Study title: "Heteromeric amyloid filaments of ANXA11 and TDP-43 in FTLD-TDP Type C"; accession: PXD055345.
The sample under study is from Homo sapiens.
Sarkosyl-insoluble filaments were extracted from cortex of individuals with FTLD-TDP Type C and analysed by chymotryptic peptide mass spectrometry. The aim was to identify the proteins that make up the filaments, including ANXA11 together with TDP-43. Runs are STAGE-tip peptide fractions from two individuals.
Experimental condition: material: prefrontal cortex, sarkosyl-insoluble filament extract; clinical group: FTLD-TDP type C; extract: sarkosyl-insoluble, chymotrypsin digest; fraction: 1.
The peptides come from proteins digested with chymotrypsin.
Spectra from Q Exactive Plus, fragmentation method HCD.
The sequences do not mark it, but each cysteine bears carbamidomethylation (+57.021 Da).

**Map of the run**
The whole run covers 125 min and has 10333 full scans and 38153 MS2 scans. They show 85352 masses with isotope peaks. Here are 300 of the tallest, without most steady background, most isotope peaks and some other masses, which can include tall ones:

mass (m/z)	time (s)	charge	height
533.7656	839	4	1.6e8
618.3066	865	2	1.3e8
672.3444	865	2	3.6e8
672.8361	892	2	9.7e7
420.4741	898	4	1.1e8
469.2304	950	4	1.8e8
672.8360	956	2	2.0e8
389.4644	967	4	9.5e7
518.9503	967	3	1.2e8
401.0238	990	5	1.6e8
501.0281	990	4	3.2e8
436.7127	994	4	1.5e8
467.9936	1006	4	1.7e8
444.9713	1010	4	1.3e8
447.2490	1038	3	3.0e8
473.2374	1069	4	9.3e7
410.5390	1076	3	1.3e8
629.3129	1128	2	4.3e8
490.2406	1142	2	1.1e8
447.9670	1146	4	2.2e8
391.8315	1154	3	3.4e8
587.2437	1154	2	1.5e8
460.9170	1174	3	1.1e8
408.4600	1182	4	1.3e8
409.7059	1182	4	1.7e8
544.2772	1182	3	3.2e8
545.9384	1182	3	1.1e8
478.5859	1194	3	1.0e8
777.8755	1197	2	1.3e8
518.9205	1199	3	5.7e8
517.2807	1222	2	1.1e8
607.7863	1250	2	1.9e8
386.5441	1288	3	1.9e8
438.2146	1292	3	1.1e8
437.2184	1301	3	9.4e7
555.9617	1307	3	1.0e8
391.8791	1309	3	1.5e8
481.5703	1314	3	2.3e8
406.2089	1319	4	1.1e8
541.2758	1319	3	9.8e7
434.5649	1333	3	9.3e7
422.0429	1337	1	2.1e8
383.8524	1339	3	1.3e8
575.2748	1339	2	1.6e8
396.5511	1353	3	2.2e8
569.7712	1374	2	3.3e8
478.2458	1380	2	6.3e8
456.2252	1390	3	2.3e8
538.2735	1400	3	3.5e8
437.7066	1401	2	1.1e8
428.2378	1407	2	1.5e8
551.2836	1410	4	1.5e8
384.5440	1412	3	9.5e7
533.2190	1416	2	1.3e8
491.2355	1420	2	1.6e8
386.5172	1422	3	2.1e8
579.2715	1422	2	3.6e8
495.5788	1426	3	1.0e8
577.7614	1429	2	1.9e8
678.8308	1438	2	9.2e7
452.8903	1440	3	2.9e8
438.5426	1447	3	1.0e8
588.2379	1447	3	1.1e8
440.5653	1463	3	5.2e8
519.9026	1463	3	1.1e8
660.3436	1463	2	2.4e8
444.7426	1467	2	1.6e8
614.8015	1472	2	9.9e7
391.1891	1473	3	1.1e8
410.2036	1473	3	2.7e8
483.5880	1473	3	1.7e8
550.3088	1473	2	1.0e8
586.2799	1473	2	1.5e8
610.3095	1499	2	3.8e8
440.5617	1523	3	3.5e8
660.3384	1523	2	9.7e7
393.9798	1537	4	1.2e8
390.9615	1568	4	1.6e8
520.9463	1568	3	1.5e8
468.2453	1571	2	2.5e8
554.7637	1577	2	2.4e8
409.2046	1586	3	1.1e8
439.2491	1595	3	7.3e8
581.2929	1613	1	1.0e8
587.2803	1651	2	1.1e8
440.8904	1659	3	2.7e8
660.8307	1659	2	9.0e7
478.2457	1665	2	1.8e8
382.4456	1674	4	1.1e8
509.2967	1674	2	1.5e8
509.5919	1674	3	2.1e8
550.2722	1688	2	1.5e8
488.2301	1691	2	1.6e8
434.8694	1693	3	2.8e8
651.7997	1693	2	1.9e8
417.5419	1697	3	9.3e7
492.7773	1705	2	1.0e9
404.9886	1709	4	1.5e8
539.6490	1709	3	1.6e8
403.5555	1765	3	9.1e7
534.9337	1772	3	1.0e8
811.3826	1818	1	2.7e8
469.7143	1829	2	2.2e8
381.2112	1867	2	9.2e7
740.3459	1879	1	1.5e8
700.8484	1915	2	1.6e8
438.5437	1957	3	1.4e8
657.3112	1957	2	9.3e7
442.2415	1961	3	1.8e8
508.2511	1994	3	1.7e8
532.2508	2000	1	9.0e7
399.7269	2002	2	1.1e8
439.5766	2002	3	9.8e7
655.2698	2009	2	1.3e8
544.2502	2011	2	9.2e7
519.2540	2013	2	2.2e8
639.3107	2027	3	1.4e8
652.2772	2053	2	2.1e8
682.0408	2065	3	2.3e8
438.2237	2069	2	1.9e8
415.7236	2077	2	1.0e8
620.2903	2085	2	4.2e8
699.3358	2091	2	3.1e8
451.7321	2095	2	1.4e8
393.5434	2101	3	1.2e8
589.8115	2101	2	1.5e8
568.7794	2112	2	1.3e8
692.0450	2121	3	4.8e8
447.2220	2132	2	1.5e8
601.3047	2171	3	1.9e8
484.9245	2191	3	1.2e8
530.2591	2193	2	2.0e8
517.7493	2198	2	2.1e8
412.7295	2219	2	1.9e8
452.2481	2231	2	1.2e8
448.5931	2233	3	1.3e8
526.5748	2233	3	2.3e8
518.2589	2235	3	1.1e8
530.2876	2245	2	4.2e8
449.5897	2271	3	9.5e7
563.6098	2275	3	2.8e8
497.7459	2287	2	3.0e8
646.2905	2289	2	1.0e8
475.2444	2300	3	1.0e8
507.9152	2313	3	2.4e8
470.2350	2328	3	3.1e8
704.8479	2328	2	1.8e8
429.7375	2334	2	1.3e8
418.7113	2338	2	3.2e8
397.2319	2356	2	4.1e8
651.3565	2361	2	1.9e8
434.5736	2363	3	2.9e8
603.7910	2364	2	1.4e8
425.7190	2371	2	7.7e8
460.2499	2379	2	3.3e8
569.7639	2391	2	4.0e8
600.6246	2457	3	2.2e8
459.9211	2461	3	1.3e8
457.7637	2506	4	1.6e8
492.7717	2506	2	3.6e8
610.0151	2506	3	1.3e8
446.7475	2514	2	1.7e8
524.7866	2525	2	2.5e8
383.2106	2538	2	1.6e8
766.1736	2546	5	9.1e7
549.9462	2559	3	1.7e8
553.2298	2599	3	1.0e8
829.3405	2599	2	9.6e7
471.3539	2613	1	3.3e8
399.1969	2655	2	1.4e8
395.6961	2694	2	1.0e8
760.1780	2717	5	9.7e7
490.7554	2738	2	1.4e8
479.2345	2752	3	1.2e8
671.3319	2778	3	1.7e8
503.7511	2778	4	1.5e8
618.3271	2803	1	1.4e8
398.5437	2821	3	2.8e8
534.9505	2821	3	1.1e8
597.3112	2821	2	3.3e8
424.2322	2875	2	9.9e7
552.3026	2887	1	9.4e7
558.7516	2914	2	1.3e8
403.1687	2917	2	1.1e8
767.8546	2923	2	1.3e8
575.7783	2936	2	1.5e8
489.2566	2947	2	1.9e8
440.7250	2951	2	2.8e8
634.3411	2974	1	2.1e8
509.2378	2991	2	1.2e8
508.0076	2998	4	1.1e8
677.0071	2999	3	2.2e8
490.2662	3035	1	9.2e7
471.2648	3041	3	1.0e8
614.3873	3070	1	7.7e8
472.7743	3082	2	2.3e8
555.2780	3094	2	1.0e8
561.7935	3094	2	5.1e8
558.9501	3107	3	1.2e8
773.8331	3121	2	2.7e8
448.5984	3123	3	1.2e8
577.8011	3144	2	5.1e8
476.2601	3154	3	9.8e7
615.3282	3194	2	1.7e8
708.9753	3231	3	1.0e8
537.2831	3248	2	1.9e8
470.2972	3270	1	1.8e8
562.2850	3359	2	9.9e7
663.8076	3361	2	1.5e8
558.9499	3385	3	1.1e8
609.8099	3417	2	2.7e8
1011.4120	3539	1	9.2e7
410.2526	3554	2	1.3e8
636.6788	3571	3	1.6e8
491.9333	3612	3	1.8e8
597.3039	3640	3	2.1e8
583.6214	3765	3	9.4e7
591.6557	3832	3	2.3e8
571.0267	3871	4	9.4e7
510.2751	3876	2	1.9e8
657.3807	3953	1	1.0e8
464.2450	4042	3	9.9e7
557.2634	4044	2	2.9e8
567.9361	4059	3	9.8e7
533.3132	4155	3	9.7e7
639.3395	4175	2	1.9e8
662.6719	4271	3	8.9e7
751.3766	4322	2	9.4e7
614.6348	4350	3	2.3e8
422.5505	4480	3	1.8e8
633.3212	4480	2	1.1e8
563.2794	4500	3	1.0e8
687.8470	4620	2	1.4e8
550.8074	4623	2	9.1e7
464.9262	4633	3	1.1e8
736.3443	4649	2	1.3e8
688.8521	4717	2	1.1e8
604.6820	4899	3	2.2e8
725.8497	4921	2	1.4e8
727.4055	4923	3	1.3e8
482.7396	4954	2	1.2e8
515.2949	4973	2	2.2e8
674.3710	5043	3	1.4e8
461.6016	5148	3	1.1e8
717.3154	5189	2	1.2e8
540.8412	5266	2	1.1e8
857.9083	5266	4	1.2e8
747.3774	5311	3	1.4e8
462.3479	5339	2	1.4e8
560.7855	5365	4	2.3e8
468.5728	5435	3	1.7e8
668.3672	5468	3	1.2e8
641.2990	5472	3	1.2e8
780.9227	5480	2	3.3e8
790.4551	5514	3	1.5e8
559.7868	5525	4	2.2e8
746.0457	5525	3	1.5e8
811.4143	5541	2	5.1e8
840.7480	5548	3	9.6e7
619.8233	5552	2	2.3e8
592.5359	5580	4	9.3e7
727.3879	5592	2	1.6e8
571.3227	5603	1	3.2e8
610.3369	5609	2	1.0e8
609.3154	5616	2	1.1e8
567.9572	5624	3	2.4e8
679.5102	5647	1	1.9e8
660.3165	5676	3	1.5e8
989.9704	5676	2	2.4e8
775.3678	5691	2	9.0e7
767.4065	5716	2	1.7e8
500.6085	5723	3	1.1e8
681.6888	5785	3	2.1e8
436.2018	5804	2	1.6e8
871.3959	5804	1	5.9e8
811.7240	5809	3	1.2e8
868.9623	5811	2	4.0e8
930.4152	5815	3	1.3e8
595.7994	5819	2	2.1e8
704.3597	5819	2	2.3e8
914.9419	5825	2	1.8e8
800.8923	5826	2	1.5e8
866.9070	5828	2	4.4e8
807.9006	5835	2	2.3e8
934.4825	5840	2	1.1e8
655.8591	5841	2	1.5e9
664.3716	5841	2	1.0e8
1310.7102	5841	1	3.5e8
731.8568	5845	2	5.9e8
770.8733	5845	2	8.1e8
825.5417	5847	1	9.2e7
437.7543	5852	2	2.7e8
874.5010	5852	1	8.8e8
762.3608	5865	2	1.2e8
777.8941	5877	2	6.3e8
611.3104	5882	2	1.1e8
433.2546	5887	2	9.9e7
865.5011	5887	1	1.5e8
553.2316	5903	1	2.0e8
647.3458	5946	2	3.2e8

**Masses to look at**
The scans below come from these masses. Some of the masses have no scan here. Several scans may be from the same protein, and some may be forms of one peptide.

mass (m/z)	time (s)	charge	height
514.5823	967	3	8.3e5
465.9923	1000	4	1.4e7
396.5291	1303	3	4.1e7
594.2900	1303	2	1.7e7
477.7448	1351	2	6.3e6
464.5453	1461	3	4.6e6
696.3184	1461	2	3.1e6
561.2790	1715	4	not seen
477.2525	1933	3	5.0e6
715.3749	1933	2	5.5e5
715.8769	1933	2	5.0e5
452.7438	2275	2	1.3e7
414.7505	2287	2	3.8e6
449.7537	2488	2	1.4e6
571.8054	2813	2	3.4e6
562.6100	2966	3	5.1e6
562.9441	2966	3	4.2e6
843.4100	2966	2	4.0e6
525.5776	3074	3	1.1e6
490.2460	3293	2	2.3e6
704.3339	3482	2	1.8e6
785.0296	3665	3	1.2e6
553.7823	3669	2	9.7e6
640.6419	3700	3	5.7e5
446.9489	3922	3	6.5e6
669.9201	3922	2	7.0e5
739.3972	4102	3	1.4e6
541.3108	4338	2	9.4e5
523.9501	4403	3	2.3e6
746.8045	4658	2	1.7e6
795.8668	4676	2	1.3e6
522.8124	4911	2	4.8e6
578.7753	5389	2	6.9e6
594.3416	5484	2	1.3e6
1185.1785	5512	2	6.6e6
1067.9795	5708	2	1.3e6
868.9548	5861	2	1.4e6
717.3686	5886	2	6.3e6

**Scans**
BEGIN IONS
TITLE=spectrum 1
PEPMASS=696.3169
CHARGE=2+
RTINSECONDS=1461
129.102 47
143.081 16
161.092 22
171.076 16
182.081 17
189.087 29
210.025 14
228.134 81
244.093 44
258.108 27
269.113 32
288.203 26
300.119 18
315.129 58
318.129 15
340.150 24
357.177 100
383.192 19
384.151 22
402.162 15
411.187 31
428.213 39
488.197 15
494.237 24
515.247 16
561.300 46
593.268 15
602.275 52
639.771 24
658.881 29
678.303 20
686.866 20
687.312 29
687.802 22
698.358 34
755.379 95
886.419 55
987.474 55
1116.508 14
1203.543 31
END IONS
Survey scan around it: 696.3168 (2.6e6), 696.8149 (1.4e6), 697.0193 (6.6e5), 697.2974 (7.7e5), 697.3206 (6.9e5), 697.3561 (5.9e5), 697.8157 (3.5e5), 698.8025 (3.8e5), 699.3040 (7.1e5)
Fragment matches:
  288.203 y2
  561.300 y5
  698.358 y6
  755.379 y7
  886.419 y8
  987.474 y9
  494.237 y9^2
  1116.508 y10
  1203.543 y11
  602.275 y11^2
  189.087 b2
  593.268 y11-18^2
  171.076 b2-18
  258.108 b3-18
  488.197 b5-18
  161.092 a2
  687.312 precursor-18^2
  687.802 precursor-17^2
  300.119 TSE-18 internal
  318.129 TSE internal
Proposed peptide: STSETMGHSADRL
ID confidence: firm

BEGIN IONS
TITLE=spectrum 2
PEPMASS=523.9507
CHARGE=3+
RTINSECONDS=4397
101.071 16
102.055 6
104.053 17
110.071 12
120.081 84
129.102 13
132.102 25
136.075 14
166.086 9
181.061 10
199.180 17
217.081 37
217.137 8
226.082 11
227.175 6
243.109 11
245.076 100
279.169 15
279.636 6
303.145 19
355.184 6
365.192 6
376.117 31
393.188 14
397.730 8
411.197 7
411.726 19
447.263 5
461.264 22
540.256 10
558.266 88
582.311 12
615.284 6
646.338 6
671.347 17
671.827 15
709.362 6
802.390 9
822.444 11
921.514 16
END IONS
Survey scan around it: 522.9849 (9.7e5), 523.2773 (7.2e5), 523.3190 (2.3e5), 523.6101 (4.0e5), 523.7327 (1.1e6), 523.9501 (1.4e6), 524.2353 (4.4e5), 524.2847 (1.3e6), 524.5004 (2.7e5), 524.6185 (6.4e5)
Fragment matches:
  132.102 y1
  279.169 y2
  709.362 b6
  355.184 b6^2
  822.444 b7
  411.726 b7^2
  921.514 b8
  461.264 b8^2
  582.311 b10^2
  646.338 b11^2
  101.071 imm. Q
  102.055 imm. E
  110.071 imm. H
  120.081 imm. F
Proposed peptide: KSHVEQLVQNQFI
ID confidence: firm

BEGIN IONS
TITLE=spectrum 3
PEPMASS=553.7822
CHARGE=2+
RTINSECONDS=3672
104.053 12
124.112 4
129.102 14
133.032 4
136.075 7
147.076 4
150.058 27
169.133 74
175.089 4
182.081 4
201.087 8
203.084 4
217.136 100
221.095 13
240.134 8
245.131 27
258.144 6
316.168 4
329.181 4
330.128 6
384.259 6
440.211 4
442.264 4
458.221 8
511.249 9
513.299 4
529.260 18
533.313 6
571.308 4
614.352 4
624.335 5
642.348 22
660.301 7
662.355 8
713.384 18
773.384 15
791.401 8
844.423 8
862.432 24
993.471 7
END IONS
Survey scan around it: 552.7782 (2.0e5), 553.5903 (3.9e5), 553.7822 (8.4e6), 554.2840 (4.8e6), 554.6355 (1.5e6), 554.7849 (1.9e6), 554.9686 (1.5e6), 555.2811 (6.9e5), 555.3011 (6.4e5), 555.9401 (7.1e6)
Fragment matches:
  150.058 y1
  221.095 y2
  533.313 y5
  662.355 y6
  791.401 y7
  862.432 y8
  993.471 y9
  245.131 b2
  316.168 b3
  773.384 b7
  203.084 y2-18
  844.423 y8-18
  217.136 a2
  201.087 AE internal
  240.134 EK-18 internal
  258.144 EK internal
  329.181 EKA internal
  330.128 AEE internal
  384.259 KALA internal
  442.264 EKAL internal
  458.221 AEEK internal
  104.053 imm. M
Proposed peptide: IMAEEKALAM
ID confidence: firm

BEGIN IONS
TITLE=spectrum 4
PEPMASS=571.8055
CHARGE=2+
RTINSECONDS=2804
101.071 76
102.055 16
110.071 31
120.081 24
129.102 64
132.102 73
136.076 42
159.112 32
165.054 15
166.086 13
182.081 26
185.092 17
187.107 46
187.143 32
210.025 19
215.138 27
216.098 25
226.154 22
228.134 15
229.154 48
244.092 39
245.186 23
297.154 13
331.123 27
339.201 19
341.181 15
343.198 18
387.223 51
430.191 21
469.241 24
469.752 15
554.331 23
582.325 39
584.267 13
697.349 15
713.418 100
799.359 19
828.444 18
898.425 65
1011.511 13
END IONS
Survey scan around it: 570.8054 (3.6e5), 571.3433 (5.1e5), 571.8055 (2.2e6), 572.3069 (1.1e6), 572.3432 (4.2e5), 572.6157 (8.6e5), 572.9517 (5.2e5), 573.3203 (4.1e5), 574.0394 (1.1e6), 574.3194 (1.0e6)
Fragment matches:
  132.102 y1
  245.186 y2
  713.418 y6
  828.444 y7
  187.107 b2
  430.191 b4
  898.425 b8
  1011.511 b9
  469.752 y8-18^2
  297.154 b3-18
  159.112 a2
  331.123 SQD internal
  341.181 DPK internal
  469.241 QDPK internal
  582.325 PKDQL internal
  101.071 imm. Q
Proposed peptide: VSQDPKDQLL
ID confidence: firm

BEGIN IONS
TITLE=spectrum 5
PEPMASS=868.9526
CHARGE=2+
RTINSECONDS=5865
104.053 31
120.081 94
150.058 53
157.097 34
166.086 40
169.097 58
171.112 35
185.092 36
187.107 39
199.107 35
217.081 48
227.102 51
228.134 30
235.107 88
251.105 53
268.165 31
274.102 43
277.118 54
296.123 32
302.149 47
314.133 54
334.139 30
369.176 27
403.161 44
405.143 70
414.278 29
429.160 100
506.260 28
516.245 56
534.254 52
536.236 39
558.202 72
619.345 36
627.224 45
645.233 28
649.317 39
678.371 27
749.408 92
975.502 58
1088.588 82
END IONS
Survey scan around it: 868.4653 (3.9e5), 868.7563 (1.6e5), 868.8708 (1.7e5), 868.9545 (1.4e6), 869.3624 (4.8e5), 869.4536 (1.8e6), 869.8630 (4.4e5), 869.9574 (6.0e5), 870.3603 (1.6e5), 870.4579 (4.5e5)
Fragment matches:
  166.086 y1
  649.317 y6
  678.371 b5
  749.408 b6
  975.502 b8
  1088.588 b9
  277.118 y2-18
  534.254 y5-18
  268.165 PAV internal
  120.081 imm. F
Proposed peptide: RFNFLAPELPAVSEF
ID confidence: good

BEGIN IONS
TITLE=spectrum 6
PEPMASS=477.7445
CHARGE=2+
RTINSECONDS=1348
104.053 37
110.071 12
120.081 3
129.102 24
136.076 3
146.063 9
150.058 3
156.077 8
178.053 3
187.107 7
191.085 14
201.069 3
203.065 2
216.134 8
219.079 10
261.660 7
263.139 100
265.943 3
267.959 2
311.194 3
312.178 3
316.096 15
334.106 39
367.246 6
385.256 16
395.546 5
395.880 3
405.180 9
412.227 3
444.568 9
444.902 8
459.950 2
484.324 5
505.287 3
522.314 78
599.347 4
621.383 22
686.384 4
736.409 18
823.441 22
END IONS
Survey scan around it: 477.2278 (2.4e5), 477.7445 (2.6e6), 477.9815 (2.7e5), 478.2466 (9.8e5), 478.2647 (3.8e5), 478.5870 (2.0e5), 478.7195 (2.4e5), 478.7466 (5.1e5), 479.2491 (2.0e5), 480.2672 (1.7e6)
Fragment matches:
  156.077 y1
  312.178 y2
  522.314 y4
  261.660 y4^2
  621.383 y5
  311.194 y5^2
  736.409 y6
  823.441 y7
  412.227 y7^2
  219.079 b2
  334.106 b3
  505.287 y4-17
  201.069 b2-18
  316.096 b3-18
  191.085 a2
  203.065 SD internal
  367.246 PIR internal
  104.053 imm. M
  110.071 imm. H
Proposed peptide: MSDVPIRH
ID confidence: firm

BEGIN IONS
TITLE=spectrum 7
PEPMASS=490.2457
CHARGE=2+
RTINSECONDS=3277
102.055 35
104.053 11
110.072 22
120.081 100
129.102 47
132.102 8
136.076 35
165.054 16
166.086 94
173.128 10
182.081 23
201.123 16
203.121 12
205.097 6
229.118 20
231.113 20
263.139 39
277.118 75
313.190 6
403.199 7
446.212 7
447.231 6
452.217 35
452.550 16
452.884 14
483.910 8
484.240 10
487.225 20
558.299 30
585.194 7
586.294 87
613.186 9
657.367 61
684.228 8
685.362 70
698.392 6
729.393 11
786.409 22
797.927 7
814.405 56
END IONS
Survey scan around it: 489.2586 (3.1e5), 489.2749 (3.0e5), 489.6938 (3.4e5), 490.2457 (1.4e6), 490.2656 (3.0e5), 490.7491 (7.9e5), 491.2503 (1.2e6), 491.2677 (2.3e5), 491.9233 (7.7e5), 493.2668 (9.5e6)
Fragment matches:
  166.086 y1
  487.225 b5
  586.294 b6
  685.362 b7
  814.405 b8
  277.118 y2-18
  558.299 a6
  657.367 a7
  786.409 a8
  201.123 VE-28 internal
  229.118 VE internal
  102.055 imm. E
  120.081 imm. F
Proposed peptide: RDGTGVVEF
ID confidence: firm

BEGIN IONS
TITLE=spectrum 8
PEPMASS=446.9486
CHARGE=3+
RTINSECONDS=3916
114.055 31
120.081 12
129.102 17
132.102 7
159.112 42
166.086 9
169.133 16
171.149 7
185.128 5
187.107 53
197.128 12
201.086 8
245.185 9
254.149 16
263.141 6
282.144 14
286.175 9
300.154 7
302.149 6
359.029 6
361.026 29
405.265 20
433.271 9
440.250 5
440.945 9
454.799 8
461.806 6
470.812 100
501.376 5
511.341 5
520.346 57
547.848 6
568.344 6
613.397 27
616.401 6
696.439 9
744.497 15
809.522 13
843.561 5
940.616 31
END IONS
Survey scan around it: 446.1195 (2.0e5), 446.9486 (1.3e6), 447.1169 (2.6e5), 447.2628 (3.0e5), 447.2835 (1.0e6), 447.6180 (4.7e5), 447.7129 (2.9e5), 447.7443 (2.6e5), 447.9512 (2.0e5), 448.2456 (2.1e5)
Fragment matches:
  132.102 y1
  245.185 y2
  501.376 y4
  616.401 y5
  744.497 y6
  843.561 y7
  940.616 y8
  470.812 y8^2
  520.346 y9^2
  613.397 y11^2
  114.055 b1
  201.086 b2
  300.154 b3
  461.806 y8-18^2
  511.341 y9-18^2
  282.144 b3-18
  440.945 precursor-18^3
  159.112 SV-28 internal
  169.133 VP-28 internal
  187.107 SV internal
  197.128 VP internal
  286.175 SVV internal
  440.250 PVKD internal
  568.344 PVKDK internal
  696.439 PVKDKK internal
Proposed peptide: (ac)-ASVVPVKDKKLL
ID confidence: firm

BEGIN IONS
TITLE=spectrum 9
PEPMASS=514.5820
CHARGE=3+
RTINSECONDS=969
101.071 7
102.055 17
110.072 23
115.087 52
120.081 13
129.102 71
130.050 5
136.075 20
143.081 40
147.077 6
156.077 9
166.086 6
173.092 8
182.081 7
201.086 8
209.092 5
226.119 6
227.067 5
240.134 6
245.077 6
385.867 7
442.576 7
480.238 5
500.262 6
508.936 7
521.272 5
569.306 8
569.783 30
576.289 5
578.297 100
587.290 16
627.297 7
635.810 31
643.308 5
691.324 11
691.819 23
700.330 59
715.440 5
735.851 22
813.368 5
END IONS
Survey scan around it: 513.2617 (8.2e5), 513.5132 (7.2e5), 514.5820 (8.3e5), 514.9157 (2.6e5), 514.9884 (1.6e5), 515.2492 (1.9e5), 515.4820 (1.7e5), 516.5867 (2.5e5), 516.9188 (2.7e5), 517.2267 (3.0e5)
Fragment matches:
  500.262 y4
  587.290 y5
  480.238 y8^2
  578.297 y10^2
  635.810 y11^2
  700.330 y12^2
  735.851 y13^2
  143.081 b2
  569.783 y10-17^2
  627.297 y11-17^2
  691.324 y12-18^2
  691.819 y12-17^2
  115.087 a2
  173.092 AE-28 internal
  201.086 AE internal
  227.067 ED-18 internal
  245.077 ED internal
  569.306 PVRTD internal
  102.055 imm. E
Proposed peptide: AAEDPVRTDSPRNN
ID confidence: firm

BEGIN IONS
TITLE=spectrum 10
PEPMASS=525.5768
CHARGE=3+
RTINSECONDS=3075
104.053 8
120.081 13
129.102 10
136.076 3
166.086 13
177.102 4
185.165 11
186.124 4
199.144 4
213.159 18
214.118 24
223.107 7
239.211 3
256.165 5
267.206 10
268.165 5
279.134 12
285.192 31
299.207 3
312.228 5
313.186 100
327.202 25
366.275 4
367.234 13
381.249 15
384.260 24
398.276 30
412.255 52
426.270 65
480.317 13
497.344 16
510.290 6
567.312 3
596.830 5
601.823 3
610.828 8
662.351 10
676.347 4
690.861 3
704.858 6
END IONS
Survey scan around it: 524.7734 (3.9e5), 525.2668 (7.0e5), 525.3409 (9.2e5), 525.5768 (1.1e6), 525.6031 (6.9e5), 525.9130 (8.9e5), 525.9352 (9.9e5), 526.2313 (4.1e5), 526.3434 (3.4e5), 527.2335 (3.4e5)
Fragment matches:
  279.134 y2
  104.053 imm. M
  136.076 imm. Y
Proposed peptide: MNVGHEEEELKPY
ID confidence: speculative
Alternatives: LVGQDDHNWKSEF, speculative

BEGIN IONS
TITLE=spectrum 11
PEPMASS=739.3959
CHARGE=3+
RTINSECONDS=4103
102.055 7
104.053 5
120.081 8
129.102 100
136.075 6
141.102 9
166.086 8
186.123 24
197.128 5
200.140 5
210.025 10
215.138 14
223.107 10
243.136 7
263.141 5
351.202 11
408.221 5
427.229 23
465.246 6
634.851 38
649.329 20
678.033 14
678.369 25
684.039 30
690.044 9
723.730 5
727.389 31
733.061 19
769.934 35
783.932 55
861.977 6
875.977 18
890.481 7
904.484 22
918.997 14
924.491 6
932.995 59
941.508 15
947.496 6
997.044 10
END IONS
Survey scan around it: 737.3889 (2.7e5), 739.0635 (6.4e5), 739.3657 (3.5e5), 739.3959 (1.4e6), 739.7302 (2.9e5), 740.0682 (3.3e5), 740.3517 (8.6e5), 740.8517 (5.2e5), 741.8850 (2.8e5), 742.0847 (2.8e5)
Fragment matches:
  166.086 y1
  223.107 y2
  351.202 y3
  408.221 y4
  465.246 y5
  649.329 y7
  947.496 y10
  243.136 b2
  634.851 b11^2
  727.389 b13^2
  783.932 b14^2
  875.977 b16^2
  904.484 b17^2
  932.995 b18^2
  997.044 b19^2
  215.138 a2
  733.061 precursor-18^3
  186.123 GK internal
  427.229 PSGGK internal
  102.055 imm. E
  120.081 imm. F
Proposed peptide: IEISRRIPSTDANLPSGGKGF selected as M+1
ID confidence: good

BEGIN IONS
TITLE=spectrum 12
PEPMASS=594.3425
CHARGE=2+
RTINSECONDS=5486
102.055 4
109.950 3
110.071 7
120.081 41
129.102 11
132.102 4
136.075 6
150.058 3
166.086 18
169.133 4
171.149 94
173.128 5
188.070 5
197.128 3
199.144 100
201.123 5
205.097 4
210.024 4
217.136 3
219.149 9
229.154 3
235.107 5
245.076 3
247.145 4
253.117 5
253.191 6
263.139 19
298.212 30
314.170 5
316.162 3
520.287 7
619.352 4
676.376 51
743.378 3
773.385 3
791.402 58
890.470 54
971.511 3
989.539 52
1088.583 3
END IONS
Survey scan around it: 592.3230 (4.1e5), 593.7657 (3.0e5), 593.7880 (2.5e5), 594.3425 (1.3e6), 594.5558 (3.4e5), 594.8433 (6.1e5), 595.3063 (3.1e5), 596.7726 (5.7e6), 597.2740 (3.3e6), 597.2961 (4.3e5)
Fragment matches:
  166.086 y1
  263.139 y2
  520.287 y4
  619.352 y5
  676.376 y6
  791.402 y7
  890.470 y8
  989.539 y9
  199.144 b2
  298.212 b3
  773.385 y7-18
  171.149 a2
  314.170 VVD internal
  120.081 imm. F
Proposed peptide: VVVVDGVRTPF
ID confidence: firm

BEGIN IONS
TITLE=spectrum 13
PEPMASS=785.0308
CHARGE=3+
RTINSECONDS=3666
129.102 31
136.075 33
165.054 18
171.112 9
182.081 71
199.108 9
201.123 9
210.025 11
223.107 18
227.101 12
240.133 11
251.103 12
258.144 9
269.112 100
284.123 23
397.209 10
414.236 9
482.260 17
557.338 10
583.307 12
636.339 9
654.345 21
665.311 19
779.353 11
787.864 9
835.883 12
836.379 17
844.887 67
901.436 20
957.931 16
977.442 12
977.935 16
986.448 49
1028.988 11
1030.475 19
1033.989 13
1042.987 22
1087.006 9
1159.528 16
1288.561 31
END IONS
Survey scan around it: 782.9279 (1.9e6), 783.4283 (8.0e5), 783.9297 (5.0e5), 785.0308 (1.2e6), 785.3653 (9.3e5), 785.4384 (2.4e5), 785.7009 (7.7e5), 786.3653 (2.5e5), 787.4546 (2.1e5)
Fragment matches:
  182.081 y1
  269.112 y2
  665.311 y6
  779.353 y7
  557.338 b5
  901.436 b8
  1030.475 b9
  1159.528 b10
  1288.561 b11
  787.864 b14^2
  844.887 b15^2
  957.931 b17^2
  986.448 b18^2
  1042.987 b19^2
  251.103 y2-18
  835.883 b15-18^2
  836.379 b15-17^2
  977.442 b18-18^2
  977.935 b18-17^2
  1033.989 b19-18^2
  171.112 GL internal
  199.108 PE-28 internal
  201.123 IS internal
  227.101 PE internal
  240.133 EK-18 internal
  258.144 EK internal
  284.123 PEG internal
  397.209 PEGL internal
  136.075 imm. Y
Proposed peptide: SRISLNDDEEEKGTNPEGLSY
ID confidence: firm

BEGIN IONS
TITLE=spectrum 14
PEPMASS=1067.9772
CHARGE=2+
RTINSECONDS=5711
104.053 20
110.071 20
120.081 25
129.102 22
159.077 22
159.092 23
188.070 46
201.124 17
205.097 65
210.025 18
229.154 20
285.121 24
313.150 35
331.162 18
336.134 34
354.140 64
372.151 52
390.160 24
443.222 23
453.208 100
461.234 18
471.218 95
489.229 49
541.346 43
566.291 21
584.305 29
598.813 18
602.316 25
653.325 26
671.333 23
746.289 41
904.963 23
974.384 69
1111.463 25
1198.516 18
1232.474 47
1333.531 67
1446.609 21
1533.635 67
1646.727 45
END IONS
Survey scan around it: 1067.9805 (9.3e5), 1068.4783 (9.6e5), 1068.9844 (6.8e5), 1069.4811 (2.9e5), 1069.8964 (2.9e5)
Fragment matches:
  205.097 y1
  336.134 y2
  746.289 y6
  974.384 y8
  1232.474 y11
  1333.531 y12
  1446.609 y13
  1533.635 y14
  1646.727 y15
  159.077 b2
  390.160 b5
  489.229 b6
  602.316 b7
  285.121 b4-18
  372.151 b5-18
  471.218 b6-18
  584.305 b7-18
  671.333 b8-18
  461.234 a6
  201.124 IS internal
  331.162 SGSV internal
  104.053 imm. M
  110.071 imm. H
  159.092 imm. W
Proposed peptide: SASGSVISLTGSNPMHDASMW
ID confidence: firm

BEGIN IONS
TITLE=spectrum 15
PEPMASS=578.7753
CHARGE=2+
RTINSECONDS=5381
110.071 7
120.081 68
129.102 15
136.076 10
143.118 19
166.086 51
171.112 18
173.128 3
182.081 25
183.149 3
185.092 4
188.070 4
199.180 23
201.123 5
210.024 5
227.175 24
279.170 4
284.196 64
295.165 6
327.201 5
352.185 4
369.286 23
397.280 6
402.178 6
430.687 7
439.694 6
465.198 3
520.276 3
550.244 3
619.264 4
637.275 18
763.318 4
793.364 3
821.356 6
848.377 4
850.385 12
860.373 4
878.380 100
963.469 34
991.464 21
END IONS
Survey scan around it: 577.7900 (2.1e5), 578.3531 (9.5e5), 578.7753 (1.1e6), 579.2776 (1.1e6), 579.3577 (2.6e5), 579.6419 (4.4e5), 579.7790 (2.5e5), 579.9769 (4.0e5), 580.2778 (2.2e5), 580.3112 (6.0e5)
Fragment matches:
  166.086 y1
  279.170 y2
  520.276 y5
  550.244 b4
  637.275 b5
  821.356 b7
  878.380 b8
  439.694 b8^2
  991.464 b9
  619.264 b5-18
  402.178 b7-18^2
  860.373 b8-18
  430.687 b8-18^2
  793.364 a7
  850.385 a8
  963.469 a9
  143.118 GI-28 internal
  171.112 GI internal
  185.092 SP internal
  120.081 imm. F
Proposed peptide: MRDFSPSGIF
ID confidence: good

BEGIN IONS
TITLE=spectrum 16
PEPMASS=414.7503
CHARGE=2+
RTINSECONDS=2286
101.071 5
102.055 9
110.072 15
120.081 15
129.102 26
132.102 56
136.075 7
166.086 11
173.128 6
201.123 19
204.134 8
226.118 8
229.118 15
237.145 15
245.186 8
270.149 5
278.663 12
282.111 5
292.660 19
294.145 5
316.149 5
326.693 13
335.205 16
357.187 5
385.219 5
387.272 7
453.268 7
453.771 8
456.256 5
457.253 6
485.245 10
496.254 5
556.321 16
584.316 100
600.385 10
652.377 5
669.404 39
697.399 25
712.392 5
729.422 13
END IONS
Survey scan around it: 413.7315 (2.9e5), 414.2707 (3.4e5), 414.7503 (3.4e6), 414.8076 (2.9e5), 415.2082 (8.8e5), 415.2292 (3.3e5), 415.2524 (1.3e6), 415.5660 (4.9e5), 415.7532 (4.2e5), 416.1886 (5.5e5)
Fragment matches:
  132.102 y1
  245.186 y2
  600.385 y5
  729.422 y6
  229.118 b2
  385.219 b3
  456.256 b4
  584.316 b5
  292.660 b5^2
  697.399 b6
  712.392 y6-17
  201.123 a2
  556.321 a5
  669.404 a6
  357.187 ERA internal
  485.245 ERAQ internal
  101.071 imm. Q
  102.055 imm. E
Proposed peptide: VERAQIL
ID confidence: firm

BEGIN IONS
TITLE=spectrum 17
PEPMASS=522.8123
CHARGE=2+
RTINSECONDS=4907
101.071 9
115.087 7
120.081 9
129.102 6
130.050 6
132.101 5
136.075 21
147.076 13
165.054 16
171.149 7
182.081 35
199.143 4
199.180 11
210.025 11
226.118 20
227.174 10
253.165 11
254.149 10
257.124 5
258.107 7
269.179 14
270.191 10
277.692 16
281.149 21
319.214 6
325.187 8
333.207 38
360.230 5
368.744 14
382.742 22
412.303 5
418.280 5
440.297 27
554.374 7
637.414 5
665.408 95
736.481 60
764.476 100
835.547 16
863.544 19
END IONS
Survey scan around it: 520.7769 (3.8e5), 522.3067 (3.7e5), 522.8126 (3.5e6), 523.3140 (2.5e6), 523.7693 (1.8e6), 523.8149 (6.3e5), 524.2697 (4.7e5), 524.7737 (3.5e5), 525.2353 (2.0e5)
Fragment matches:
  182.081 y1
  281.149 y2
  440.297 b4
  269.179 b5^2
  665.408 b6
  333.207 b6^2
  764.476 b7
  382.742 b7^2
  863.544 b8
  412.303 a4
  637.414 a6
  736.481 a7
  835.547 a8
  171.149 VV-28 internal
  199.143 VV internal
  199.180 LL-28 internal
  226.118 PQ internal
  227.174 LL internal
  270.191 RL internal
  325.187 PQV internal
  101.071 imm. Q
  136.075 imm. Y
Proposed peptide: GRLLPQVVY
ID confidence: firm

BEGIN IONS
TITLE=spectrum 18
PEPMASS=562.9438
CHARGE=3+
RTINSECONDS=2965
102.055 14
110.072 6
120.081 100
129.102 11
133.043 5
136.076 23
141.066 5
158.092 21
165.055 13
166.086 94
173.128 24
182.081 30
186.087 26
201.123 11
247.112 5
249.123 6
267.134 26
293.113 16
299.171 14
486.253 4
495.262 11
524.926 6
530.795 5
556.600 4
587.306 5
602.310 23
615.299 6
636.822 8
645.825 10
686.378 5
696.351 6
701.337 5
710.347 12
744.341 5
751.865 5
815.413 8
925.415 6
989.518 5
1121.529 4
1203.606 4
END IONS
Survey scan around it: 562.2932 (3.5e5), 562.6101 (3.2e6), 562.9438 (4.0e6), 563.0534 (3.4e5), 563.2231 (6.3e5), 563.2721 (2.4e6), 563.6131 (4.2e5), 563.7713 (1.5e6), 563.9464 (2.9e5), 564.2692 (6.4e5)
Fragment matches:
  166.086 y1
  267.134 y2
  186.087 b2
  299.171 b3
  989.518 b8
  495.262 b8^2
  1203.606 b10
  602.310 b10^2
  645.825 b11^2
  710.347 b12^2
  249.123 y2-18
  486.253 b8-18^2
  636.822 b11-18^2
  701.337 b12-18^2
  751.865 b13-18^2
  158.092 a2
  556.600 precursor-18^3
  102.055 imm. E
  120.081 imm. F
  136.076 imm. Y
Proposed peptide: NAIKRYQDVDSETF selected as M+1
ID confidence: firm

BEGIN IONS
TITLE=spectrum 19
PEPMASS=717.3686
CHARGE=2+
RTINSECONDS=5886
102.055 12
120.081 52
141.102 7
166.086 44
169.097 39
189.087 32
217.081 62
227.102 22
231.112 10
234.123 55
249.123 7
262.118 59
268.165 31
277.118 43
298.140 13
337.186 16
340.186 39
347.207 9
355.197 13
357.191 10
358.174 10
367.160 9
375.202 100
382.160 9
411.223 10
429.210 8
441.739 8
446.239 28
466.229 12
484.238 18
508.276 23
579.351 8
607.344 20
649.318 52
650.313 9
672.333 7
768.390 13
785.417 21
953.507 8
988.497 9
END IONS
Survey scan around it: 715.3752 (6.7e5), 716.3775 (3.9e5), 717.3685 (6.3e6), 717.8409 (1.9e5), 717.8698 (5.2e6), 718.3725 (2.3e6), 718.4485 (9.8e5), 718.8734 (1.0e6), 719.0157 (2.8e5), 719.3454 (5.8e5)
Relative to scan 5, the neutral mass is about 303.17 Da lighter. Recurring here: scan 5's y1 and y6. Shifted by that mass: scan 5's b5 to 375.202 (b3 here), b6 to 446.239 (b4 here), b8 to 672.333 (b6 here), b9 to 785.417 (b7 here).
Fragment matches:
  166.086 y1
  382.160 y3
  649.318 y6
  988.497 y9
  262.118 b2
  375.202 b3
  446.239 b4
  672.333 b6
  785.417 b7
  953.507 b9
  277.118 y2-18
  357.191 b3-18
  358.174 b3-17
  429.210 b4-17
  768.390 b7-17
  234.123 a2
  347.207 a3
  141.102 AP-28 internal
  169.097 AP internal
  189.087 SE-28 internal
  217.081 SE internal
  227.102 PE internal
  268.165 PAV internal
  298.140 APE internal
  340.186 PEL internal
  355.197 PAVS internal
  411.223 LAPE internal
  484.238 PAVSE internal
  508.276 PELPA internal
  607.344 PELPAV internal
  102.055 imm. E
  120.081 imm. F
Proposed peptide: NFLAPELPAVSEF
ID confidence: firm

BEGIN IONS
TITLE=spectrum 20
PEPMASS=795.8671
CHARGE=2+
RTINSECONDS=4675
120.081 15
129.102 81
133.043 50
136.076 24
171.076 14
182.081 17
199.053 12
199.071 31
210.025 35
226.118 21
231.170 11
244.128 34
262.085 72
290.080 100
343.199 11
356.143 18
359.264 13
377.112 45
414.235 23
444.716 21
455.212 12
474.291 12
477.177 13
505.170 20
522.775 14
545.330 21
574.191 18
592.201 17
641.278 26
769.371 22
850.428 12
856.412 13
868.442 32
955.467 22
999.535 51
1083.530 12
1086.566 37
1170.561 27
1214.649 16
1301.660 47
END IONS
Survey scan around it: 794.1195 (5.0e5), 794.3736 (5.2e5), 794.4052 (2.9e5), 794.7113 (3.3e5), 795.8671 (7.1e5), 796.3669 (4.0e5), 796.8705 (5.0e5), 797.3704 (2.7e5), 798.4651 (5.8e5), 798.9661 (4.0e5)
Fragment matches:
  231.170 y2
  359.264 y3
  474.291 y4
  545.330 y5
  999.535 y9
  1086.566 y10
  1301.660 y13
  290.080 b2
  377.112 b3
  505.170 b5
  592.201 b6
  574.191 b6-18
  133.043 a1
  262.085 a2
  477.177 a5
  244.128 DK internal
  343.199 DKV internal
  356.143 PEE internal
  414.235 VADK internal
  455.212 PEEV internal
  641.278 PEEVAD internal
Proposed peptide: CESGASPEEVADKVL
ID confidence: firm

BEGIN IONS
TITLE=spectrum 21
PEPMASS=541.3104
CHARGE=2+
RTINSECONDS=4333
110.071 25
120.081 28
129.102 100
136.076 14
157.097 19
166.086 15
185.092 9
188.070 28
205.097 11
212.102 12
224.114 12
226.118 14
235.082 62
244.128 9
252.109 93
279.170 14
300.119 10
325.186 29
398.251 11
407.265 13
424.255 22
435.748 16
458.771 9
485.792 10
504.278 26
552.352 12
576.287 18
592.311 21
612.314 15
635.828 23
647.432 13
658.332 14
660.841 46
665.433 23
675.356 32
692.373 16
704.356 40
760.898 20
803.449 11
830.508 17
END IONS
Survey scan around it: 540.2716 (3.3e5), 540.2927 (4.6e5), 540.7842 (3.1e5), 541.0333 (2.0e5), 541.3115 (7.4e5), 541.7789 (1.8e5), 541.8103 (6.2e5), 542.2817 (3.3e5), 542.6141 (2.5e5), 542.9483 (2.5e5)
Fragment matches:
  166.086 y1
  279.170 y2
  407.265 y3
  830.508 y7
  252.109 b2
  576.287 b5
  675.356 b6
  803.449 b7
  458.771 b8^2
  235.082 b2-17
  658.332 b6-17
  224.114 a2
  325.186 PNI internal
  424.255 PNIV internal
  552.352 PNIVK internal
  665.433 PNIVKL internal
  110.071 imm. H
  120.081 imm. F
Proposed peptide: NHPNIVKLF
ID confidence: firm

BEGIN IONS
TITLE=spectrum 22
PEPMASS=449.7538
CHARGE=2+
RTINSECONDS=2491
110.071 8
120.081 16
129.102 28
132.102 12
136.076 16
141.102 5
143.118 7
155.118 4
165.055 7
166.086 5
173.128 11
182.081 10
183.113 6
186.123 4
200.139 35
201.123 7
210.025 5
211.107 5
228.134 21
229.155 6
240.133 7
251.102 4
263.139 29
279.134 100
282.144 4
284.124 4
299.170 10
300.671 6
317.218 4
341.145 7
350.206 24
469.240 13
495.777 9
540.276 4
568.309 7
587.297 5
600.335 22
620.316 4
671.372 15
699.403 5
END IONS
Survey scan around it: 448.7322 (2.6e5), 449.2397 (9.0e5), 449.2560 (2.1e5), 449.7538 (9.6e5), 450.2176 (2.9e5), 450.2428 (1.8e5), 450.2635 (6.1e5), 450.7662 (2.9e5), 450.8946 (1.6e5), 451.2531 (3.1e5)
Fragment matches:
  132.102 y1
  317.218 y3
  600.335 y6
  300.671 y6^2
  671.372 y7
  228.134 b2
  299.170 b3
  211.107 b2-17
  282.144 b3-17
  200.139 a2
  240.133 APA internal
  284.124 PAD internal
  341.145 PADG internal
  469.240 PADGK internal
Proposed peptide: NLAPADGKL
ID confidence: good

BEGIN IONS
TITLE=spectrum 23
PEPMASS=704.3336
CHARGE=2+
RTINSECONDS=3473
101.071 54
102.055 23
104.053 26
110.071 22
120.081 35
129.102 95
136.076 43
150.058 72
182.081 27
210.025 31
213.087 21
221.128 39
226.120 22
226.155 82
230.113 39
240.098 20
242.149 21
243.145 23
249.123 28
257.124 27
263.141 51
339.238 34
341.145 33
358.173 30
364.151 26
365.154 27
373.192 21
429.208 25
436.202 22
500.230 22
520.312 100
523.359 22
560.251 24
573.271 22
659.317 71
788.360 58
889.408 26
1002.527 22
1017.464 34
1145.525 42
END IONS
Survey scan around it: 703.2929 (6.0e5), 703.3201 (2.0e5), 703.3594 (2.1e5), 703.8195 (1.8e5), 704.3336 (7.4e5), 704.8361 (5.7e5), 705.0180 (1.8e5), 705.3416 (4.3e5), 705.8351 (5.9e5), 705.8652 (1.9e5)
Fragment matches:
  150.058 y1
  263.141 y2
  243.145 b2
  429.208 b4
  560.251 b5
  659.317 b6
  788.360 b7
  889.408 b8
  1017.464 b9
  1145.525 b10
  573.271 b10^2
  373.192 y3-18
  226.120 b2-17
  436.202 b8-18^2
  500.230 b9-18^2
  358.173 TQQ internal
  101.071 imm. Q
  102.055 imm. E
  104.053 imm. M
Proposed peptide: NKADMVETQQLM
ID confidence: firm

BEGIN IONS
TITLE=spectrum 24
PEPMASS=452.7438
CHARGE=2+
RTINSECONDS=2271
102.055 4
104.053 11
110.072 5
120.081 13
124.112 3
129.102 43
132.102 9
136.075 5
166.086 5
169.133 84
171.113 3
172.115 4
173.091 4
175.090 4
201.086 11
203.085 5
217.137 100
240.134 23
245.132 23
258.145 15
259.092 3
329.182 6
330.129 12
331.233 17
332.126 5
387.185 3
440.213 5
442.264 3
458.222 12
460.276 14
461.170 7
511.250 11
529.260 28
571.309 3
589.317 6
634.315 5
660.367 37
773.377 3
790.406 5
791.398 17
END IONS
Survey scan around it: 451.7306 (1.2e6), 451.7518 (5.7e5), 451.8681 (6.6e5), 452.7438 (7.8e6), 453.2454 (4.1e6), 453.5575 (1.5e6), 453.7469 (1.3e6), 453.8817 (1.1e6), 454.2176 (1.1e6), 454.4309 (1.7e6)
Compared with scan 3, this peptide measures about 202.08 Da lighter. Recurring here: scan 3's b2. Shifted by that mass: that scan's y5 to 331.233 (y3 here), y6 to 460.276 (y4 here), y7 to 589.317 (y5 here), y9 to 791.398 (y7 here).
Fragment matches:
  132.102 y1
  331.233 y3
  460.276 y4
  589.317 y5
  791.398 y7
  245.132 b2
  442.264 y4-18
  571.309 y5-18
  217.137 a2
  173.091 AE-28 internal
  175.090 MA-28 internal
  201.086 AE internal
  203.085 MA internal
  240.134 EK-18 internal
  258.145 EK internal
  259.092 EE internal
  329.182 EKA internal
  330.129 AEE internal
  332.126 MAE internal
  387.185 EEK internal
  458.222 AEEK internal
  461.170 MAEE internal
  102.055 imm. E
  104.053 imm. M
Proposed peptide: IMAEEKAL
ID confidence: firm

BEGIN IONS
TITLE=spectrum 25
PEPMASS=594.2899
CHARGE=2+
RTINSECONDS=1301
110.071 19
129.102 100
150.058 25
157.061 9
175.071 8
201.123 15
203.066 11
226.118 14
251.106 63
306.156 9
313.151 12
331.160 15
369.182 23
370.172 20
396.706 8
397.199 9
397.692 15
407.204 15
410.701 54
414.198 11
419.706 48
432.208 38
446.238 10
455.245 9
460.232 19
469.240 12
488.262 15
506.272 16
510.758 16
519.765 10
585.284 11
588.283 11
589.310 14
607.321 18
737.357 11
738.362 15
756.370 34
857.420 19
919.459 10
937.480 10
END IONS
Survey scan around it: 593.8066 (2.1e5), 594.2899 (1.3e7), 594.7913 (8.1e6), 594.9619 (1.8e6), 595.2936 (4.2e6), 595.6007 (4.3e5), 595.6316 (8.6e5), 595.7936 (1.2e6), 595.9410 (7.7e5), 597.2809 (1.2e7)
Fragment matches:
  150.058 y1
  251.106 y2
  588.283 y5
  756.370 y7
  857.420 y8
  203.066 b2
  331.160 b3
  432.208 b4
  737.357 b7
  369.182 b7^2
  419.706 b8^2
  937.480 b9
  469.240 b9^2
  519.765 b10^2
  738.362 y7-18
  313.151 b3-18
  414.198 b4-18
  410.701 b8-18^2
  919.459 b9-18
  460.232 b9-18^2
  510.758 b10-18^2
  175.071 a2
  585.284 precursor-18^2
  201.123 TV internal
  306.156 PAH internal
  407.204 TPAH internal
  506.272 PAHTV internal
  607.321 PAHTVT internal
  110.071 imm. H
Proposed peptide: SDKTPAHTVTM
ID confidence: firm

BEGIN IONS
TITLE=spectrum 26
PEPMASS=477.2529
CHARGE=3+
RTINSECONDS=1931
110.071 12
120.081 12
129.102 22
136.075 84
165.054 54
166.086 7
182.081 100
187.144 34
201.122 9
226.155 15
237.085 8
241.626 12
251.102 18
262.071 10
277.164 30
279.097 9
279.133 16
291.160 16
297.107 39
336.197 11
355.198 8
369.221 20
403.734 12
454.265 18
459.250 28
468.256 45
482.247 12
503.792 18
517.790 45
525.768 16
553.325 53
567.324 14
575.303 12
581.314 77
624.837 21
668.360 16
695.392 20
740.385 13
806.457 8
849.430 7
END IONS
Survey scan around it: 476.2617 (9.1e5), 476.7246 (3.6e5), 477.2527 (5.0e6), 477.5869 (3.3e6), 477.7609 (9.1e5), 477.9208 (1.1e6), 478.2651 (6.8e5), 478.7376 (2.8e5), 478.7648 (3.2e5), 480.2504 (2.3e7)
Fragment matches:
  182.081 y1
  297.107 y2
  849.430 y7
  482.247 b4
  241.626 b4^2
  581.314 b5
  291.160 b5^2
  806.457 b7
  403.734 b7^2
  468.256 b8^2
  517.790 b9^2
  567.324 b10^2
  624.837 b11^2
  279.097 y2-18
  459.250 b8-18^2
  226.155 PK internal
  355.198 PKE internal
  454.265 VPKE internal
  668.360 PKEVVD internal
  110.071 imm. H
  136.075 imm. Y
Proposed peptide: HRTSVPKEVVDY
ID confidence: firm

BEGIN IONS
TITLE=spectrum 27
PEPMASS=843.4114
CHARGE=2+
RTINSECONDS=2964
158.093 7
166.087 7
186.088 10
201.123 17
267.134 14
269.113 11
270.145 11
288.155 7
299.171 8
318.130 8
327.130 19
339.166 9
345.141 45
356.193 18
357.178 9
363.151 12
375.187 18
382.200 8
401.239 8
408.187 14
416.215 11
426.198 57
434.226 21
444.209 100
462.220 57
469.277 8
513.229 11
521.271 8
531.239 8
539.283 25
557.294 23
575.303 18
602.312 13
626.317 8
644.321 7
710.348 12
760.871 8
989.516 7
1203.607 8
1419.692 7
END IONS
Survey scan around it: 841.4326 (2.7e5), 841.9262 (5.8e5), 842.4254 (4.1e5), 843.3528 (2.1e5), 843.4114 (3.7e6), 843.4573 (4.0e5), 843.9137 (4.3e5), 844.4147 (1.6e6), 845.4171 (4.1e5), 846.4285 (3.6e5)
Fragment matches:
  166.087 y1
  267.134 y2
  186.088 b2
  299.171 b3
  989.516 b8
  1203.607 b10
  602.312 b10^2
  1419.692 b12
  710.348 b12^2
  760.871 b13^2
  158.093 a2
Proposed peptide: NAIKRYQDVDSETF
ID confidence: good

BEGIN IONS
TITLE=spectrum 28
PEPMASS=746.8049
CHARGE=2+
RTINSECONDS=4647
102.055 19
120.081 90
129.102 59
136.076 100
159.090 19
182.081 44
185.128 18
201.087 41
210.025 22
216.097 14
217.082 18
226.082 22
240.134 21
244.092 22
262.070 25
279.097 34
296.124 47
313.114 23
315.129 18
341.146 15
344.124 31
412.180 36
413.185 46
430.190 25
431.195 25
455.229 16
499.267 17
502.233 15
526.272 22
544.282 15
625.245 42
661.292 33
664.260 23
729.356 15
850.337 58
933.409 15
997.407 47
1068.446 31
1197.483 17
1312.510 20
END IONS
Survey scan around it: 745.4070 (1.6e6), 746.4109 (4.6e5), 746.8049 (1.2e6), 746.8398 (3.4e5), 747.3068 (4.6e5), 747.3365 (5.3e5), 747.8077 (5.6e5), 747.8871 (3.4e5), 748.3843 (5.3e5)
Fragment matches:
  182.081 y1
  296.124 y2
  664.260 b6
  850.337 b7
  997.407 b8
  1068.446 b9
  1197.483 b10
  279.097 y2-17
  933.409 b8-64
  201.087 AE internal
  216.097 EN-28 internal
  226.082 EN-18 internal
  244.092 EN internal
  315.129 AEN internal
  102.055 imm. E
  120.081 imm. F
  136.076 imm. Y
  159.090 imm. W
Proposed peptide: KAM(ox)DSDWFAENY
ID confidence: firm

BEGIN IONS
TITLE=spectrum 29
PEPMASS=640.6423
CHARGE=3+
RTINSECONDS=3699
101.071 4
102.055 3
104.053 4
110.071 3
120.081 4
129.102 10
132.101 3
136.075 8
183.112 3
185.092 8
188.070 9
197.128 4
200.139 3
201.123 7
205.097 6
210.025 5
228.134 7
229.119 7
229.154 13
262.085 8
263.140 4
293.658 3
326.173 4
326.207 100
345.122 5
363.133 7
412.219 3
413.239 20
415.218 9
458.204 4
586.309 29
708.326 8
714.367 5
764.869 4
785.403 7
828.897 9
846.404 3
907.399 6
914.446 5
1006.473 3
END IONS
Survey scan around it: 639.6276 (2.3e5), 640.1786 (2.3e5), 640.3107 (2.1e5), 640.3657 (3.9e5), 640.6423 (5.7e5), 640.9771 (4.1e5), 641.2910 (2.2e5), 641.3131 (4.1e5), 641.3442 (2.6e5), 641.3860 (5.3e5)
Fragment matches:
  205.097 y1
  586.309 y4
  293.658 y4^2
  714.367 y5
  785.403 y6
  914.446 y7
  764.869 y12^2
  846.404 y13^2
  229.119 b2
  907.399 b7
  1006.473 b8
  201.123 a2
  101.071 imm. Q
  102.055 imm. E
  136.075 imm. Y
Proposed peptide: LDYEKEEVEAQPRQW
ID confidence: firm

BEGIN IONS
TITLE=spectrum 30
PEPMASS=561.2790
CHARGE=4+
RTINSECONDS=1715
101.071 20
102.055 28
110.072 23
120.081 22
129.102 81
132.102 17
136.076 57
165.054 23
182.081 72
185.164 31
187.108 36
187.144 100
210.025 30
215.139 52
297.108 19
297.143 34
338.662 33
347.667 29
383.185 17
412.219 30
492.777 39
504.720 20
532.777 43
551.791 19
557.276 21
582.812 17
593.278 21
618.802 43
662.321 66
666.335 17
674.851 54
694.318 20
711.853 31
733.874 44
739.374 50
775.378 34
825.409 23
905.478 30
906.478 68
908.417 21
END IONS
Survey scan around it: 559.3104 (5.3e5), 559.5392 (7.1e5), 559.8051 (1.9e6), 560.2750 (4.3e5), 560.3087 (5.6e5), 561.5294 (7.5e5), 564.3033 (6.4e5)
Fragment matches:
  674.851 y11^2
  739.374 y12^2
  825.409 y14^2
  593.278 b5
  297.143 b5^2
  347.667 b6^2
  383.185 b7^2
  775.378 y6-18
  666.335 y11-17^2
  338.662 b6-18^2
  101.071 imm. Q
  102.055 imm. E
  110.072 imm. H
  120.081 imm. F
Proposed peptide: RHSPDTAEGQLKEDREARF
ID confidence: tentative

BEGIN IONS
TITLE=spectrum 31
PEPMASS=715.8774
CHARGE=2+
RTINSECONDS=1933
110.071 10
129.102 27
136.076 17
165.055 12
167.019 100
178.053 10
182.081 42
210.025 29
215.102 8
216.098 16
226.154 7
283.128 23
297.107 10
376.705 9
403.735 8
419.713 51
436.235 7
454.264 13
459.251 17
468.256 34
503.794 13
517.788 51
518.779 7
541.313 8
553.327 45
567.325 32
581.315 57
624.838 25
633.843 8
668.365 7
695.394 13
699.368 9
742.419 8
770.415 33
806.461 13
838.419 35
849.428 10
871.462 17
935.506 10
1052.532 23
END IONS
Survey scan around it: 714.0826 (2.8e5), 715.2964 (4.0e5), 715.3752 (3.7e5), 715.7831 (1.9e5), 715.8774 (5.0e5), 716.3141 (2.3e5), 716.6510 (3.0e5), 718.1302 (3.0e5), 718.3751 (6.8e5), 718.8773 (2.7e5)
Fragment matches:
  182.081 y1
  297.107 y2
  849.428 y7
  581.315 b5
  806.461 b7
  403.735 b7^2
  935.506 b8
  468.256 b8^2
  517.788 b9^2
  567.325 b10^2
  624.838 b11^2
  459.251 b8-18^2
  454.264 VPKE internal
  668.365 PKEVVD internal
  110.071 imm. H
  136.076 imm. Y
Proposed peptide: HRTSVPKEVVDY selected as M+1
ID confidence: firm

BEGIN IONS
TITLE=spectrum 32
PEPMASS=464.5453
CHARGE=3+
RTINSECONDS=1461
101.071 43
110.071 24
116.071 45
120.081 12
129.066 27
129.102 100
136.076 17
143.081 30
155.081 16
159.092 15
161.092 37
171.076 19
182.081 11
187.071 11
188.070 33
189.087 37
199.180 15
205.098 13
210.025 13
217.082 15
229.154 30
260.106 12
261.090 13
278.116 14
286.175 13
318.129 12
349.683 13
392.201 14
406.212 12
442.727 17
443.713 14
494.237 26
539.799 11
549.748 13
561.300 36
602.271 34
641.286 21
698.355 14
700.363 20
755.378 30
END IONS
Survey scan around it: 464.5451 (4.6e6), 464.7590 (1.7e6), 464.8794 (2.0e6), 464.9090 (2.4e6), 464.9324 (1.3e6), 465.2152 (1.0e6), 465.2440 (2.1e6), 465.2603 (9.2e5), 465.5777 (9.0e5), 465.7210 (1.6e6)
The same neutral mass as scan 1, in a different charge state and at about the same time. Shared peaks include scan 1's b2, y5, y6, y7, y9^2 and y11^2.
Fragment matches:
  561.300 y5
  698.355 y6
  349.683 y6^2
  755.378 y7
  443.713 y8^2
  494.237 y9^2
  602.271 y11^2
  189.087 b2
  549.748 y10-18^2
  171.076 b2-18
  161.092 a2
  318.129 TSE internal
  110.071 imm. H
Proposed peptide: STSETMGHSADRL
ID confidence: firm

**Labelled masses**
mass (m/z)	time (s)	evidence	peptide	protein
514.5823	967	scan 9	AAEDPVRTDSPRNN	CACNA1B
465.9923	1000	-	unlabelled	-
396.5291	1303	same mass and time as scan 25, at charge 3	SDKTPAHTVTM	HADHB
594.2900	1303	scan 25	SDKTPAHTVTM	HADHB
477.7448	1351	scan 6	MSDVPIRH	HADHB
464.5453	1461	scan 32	STSETMGHSADRL	HADHB
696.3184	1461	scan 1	STSETMGHSADRL	HADHB
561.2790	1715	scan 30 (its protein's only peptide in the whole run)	RHSPDTAEGQLKEDREARF (uncertain)	RICTOR, if the peptide is right (rests on one peptide)
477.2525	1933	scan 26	HRTSVPKEVVDY	HADHB
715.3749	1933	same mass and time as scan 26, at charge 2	HRTSVPKEVVDY	HADHB
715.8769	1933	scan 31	HRTSVPKEVVDY selected as M+1	HADHB
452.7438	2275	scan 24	IMAEEKAL	HADHB
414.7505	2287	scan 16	VERAQIL	THNSL1
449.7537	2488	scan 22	NLAPADGKL	EHD2
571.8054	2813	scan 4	VSQDPKDQLL	HADHB
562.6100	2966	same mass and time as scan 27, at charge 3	NAIKRYQDVDSETF	THNSL1
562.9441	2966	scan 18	NAIKRYQDVDSETF selected as M+1	THNSL1
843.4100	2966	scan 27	NAIKRYQDVDSETF	THNSL1
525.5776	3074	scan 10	MNVGHEEEELKPY (only a guess)	MARK1, if the peptide is right
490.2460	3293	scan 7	RDGTGVVEF	SRSF1
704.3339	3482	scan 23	NKADMVETQQLM	EHD2
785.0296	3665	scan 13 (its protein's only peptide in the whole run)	SRISLNDDEEEKGTNPEGLSY	ADGRB3 (rests on one peptide)
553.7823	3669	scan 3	IMAEEKALAM	HADHB
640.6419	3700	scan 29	LDYEKEEVEAQPRQW	CACNA1B
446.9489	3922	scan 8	(ac)-ASVVPVKDKKLL	ATP5MF
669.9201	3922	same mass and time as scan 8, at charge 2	(ac)-ASVVPVKDKKLL	ATP5MF
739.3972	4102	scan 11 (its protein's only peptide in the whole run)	IEISRRIPSTDANLPSGGKGF selected as M+1	RAB22A (rests on one peptide)
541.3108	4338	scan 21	NHPNIVKLF	MARK1 (or a close relative)
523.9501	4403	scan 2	KSHVEQLVQNQFI	THNSL1
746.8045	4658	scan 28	KAM(ox)DSDWFAENY	HADHB
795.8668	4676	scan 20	CESGASPEEVADKVL	THNSL1
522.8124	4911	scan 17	GRLLPQVVY	THNSL1
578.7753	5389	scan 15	MRDFSPSGIF	ATP5MF (or a close relative)
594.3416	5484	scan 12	VVVVDGVRTPF	HADHB
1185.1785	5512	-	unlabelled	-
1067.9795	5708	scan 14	SASGSVISLTGSNPMHDASMW	THNSL1
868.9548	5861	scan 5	RFNFLAPELPAVSEF	HADHB
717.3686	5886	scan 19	NFLAPELPAVSEF	HADHB

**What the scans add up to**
- Scans 1, 3, 4, 5, 6, 12, 19, 24, 25, 26, 28, 31 and 32: 11 peptides of Trifunctional enzyme subunit beta, mitochondrial (HADHB, P55084). These scans cover residues 54-64, 89-100, 126-136, 168-175, 203-230, 320-329, 343-352 and 391-402 of its 474 residues.
- Scans 2, 14, 16, 17, 18, 20 and 27: 6 peptides of Threonine synthase-like 1 (THNSL1, Q8IYQ7). These scans cover residues 123-143, 203-231, 289-295, 474-482 and 731-743 of its 743 residues.
- Scans 8 and 15: 2 peptides of Isoform 2 of ATP synthase F(0) complex subunit f, mitochondrial (ATP5MF, P56134-2). These scans cover residues 2-13 and 26-35 of its 88 residues. 1 of the peptides could also come from a close relative.
- Scans 9 and 29: 2 peptides of Voltage-dependent N-type calcium channel subunit alpha-1B (CACNA1B, Q00975). These scans cover residues 1168-1181 and 1327-1341 of its 2339 residues.
- Scans 22 and 23: 2 peptides of EH domain-containing protein 2 (EHD2, Q9NZN4). These scans cover residues 219-230 and 459-467 of its 543 residues.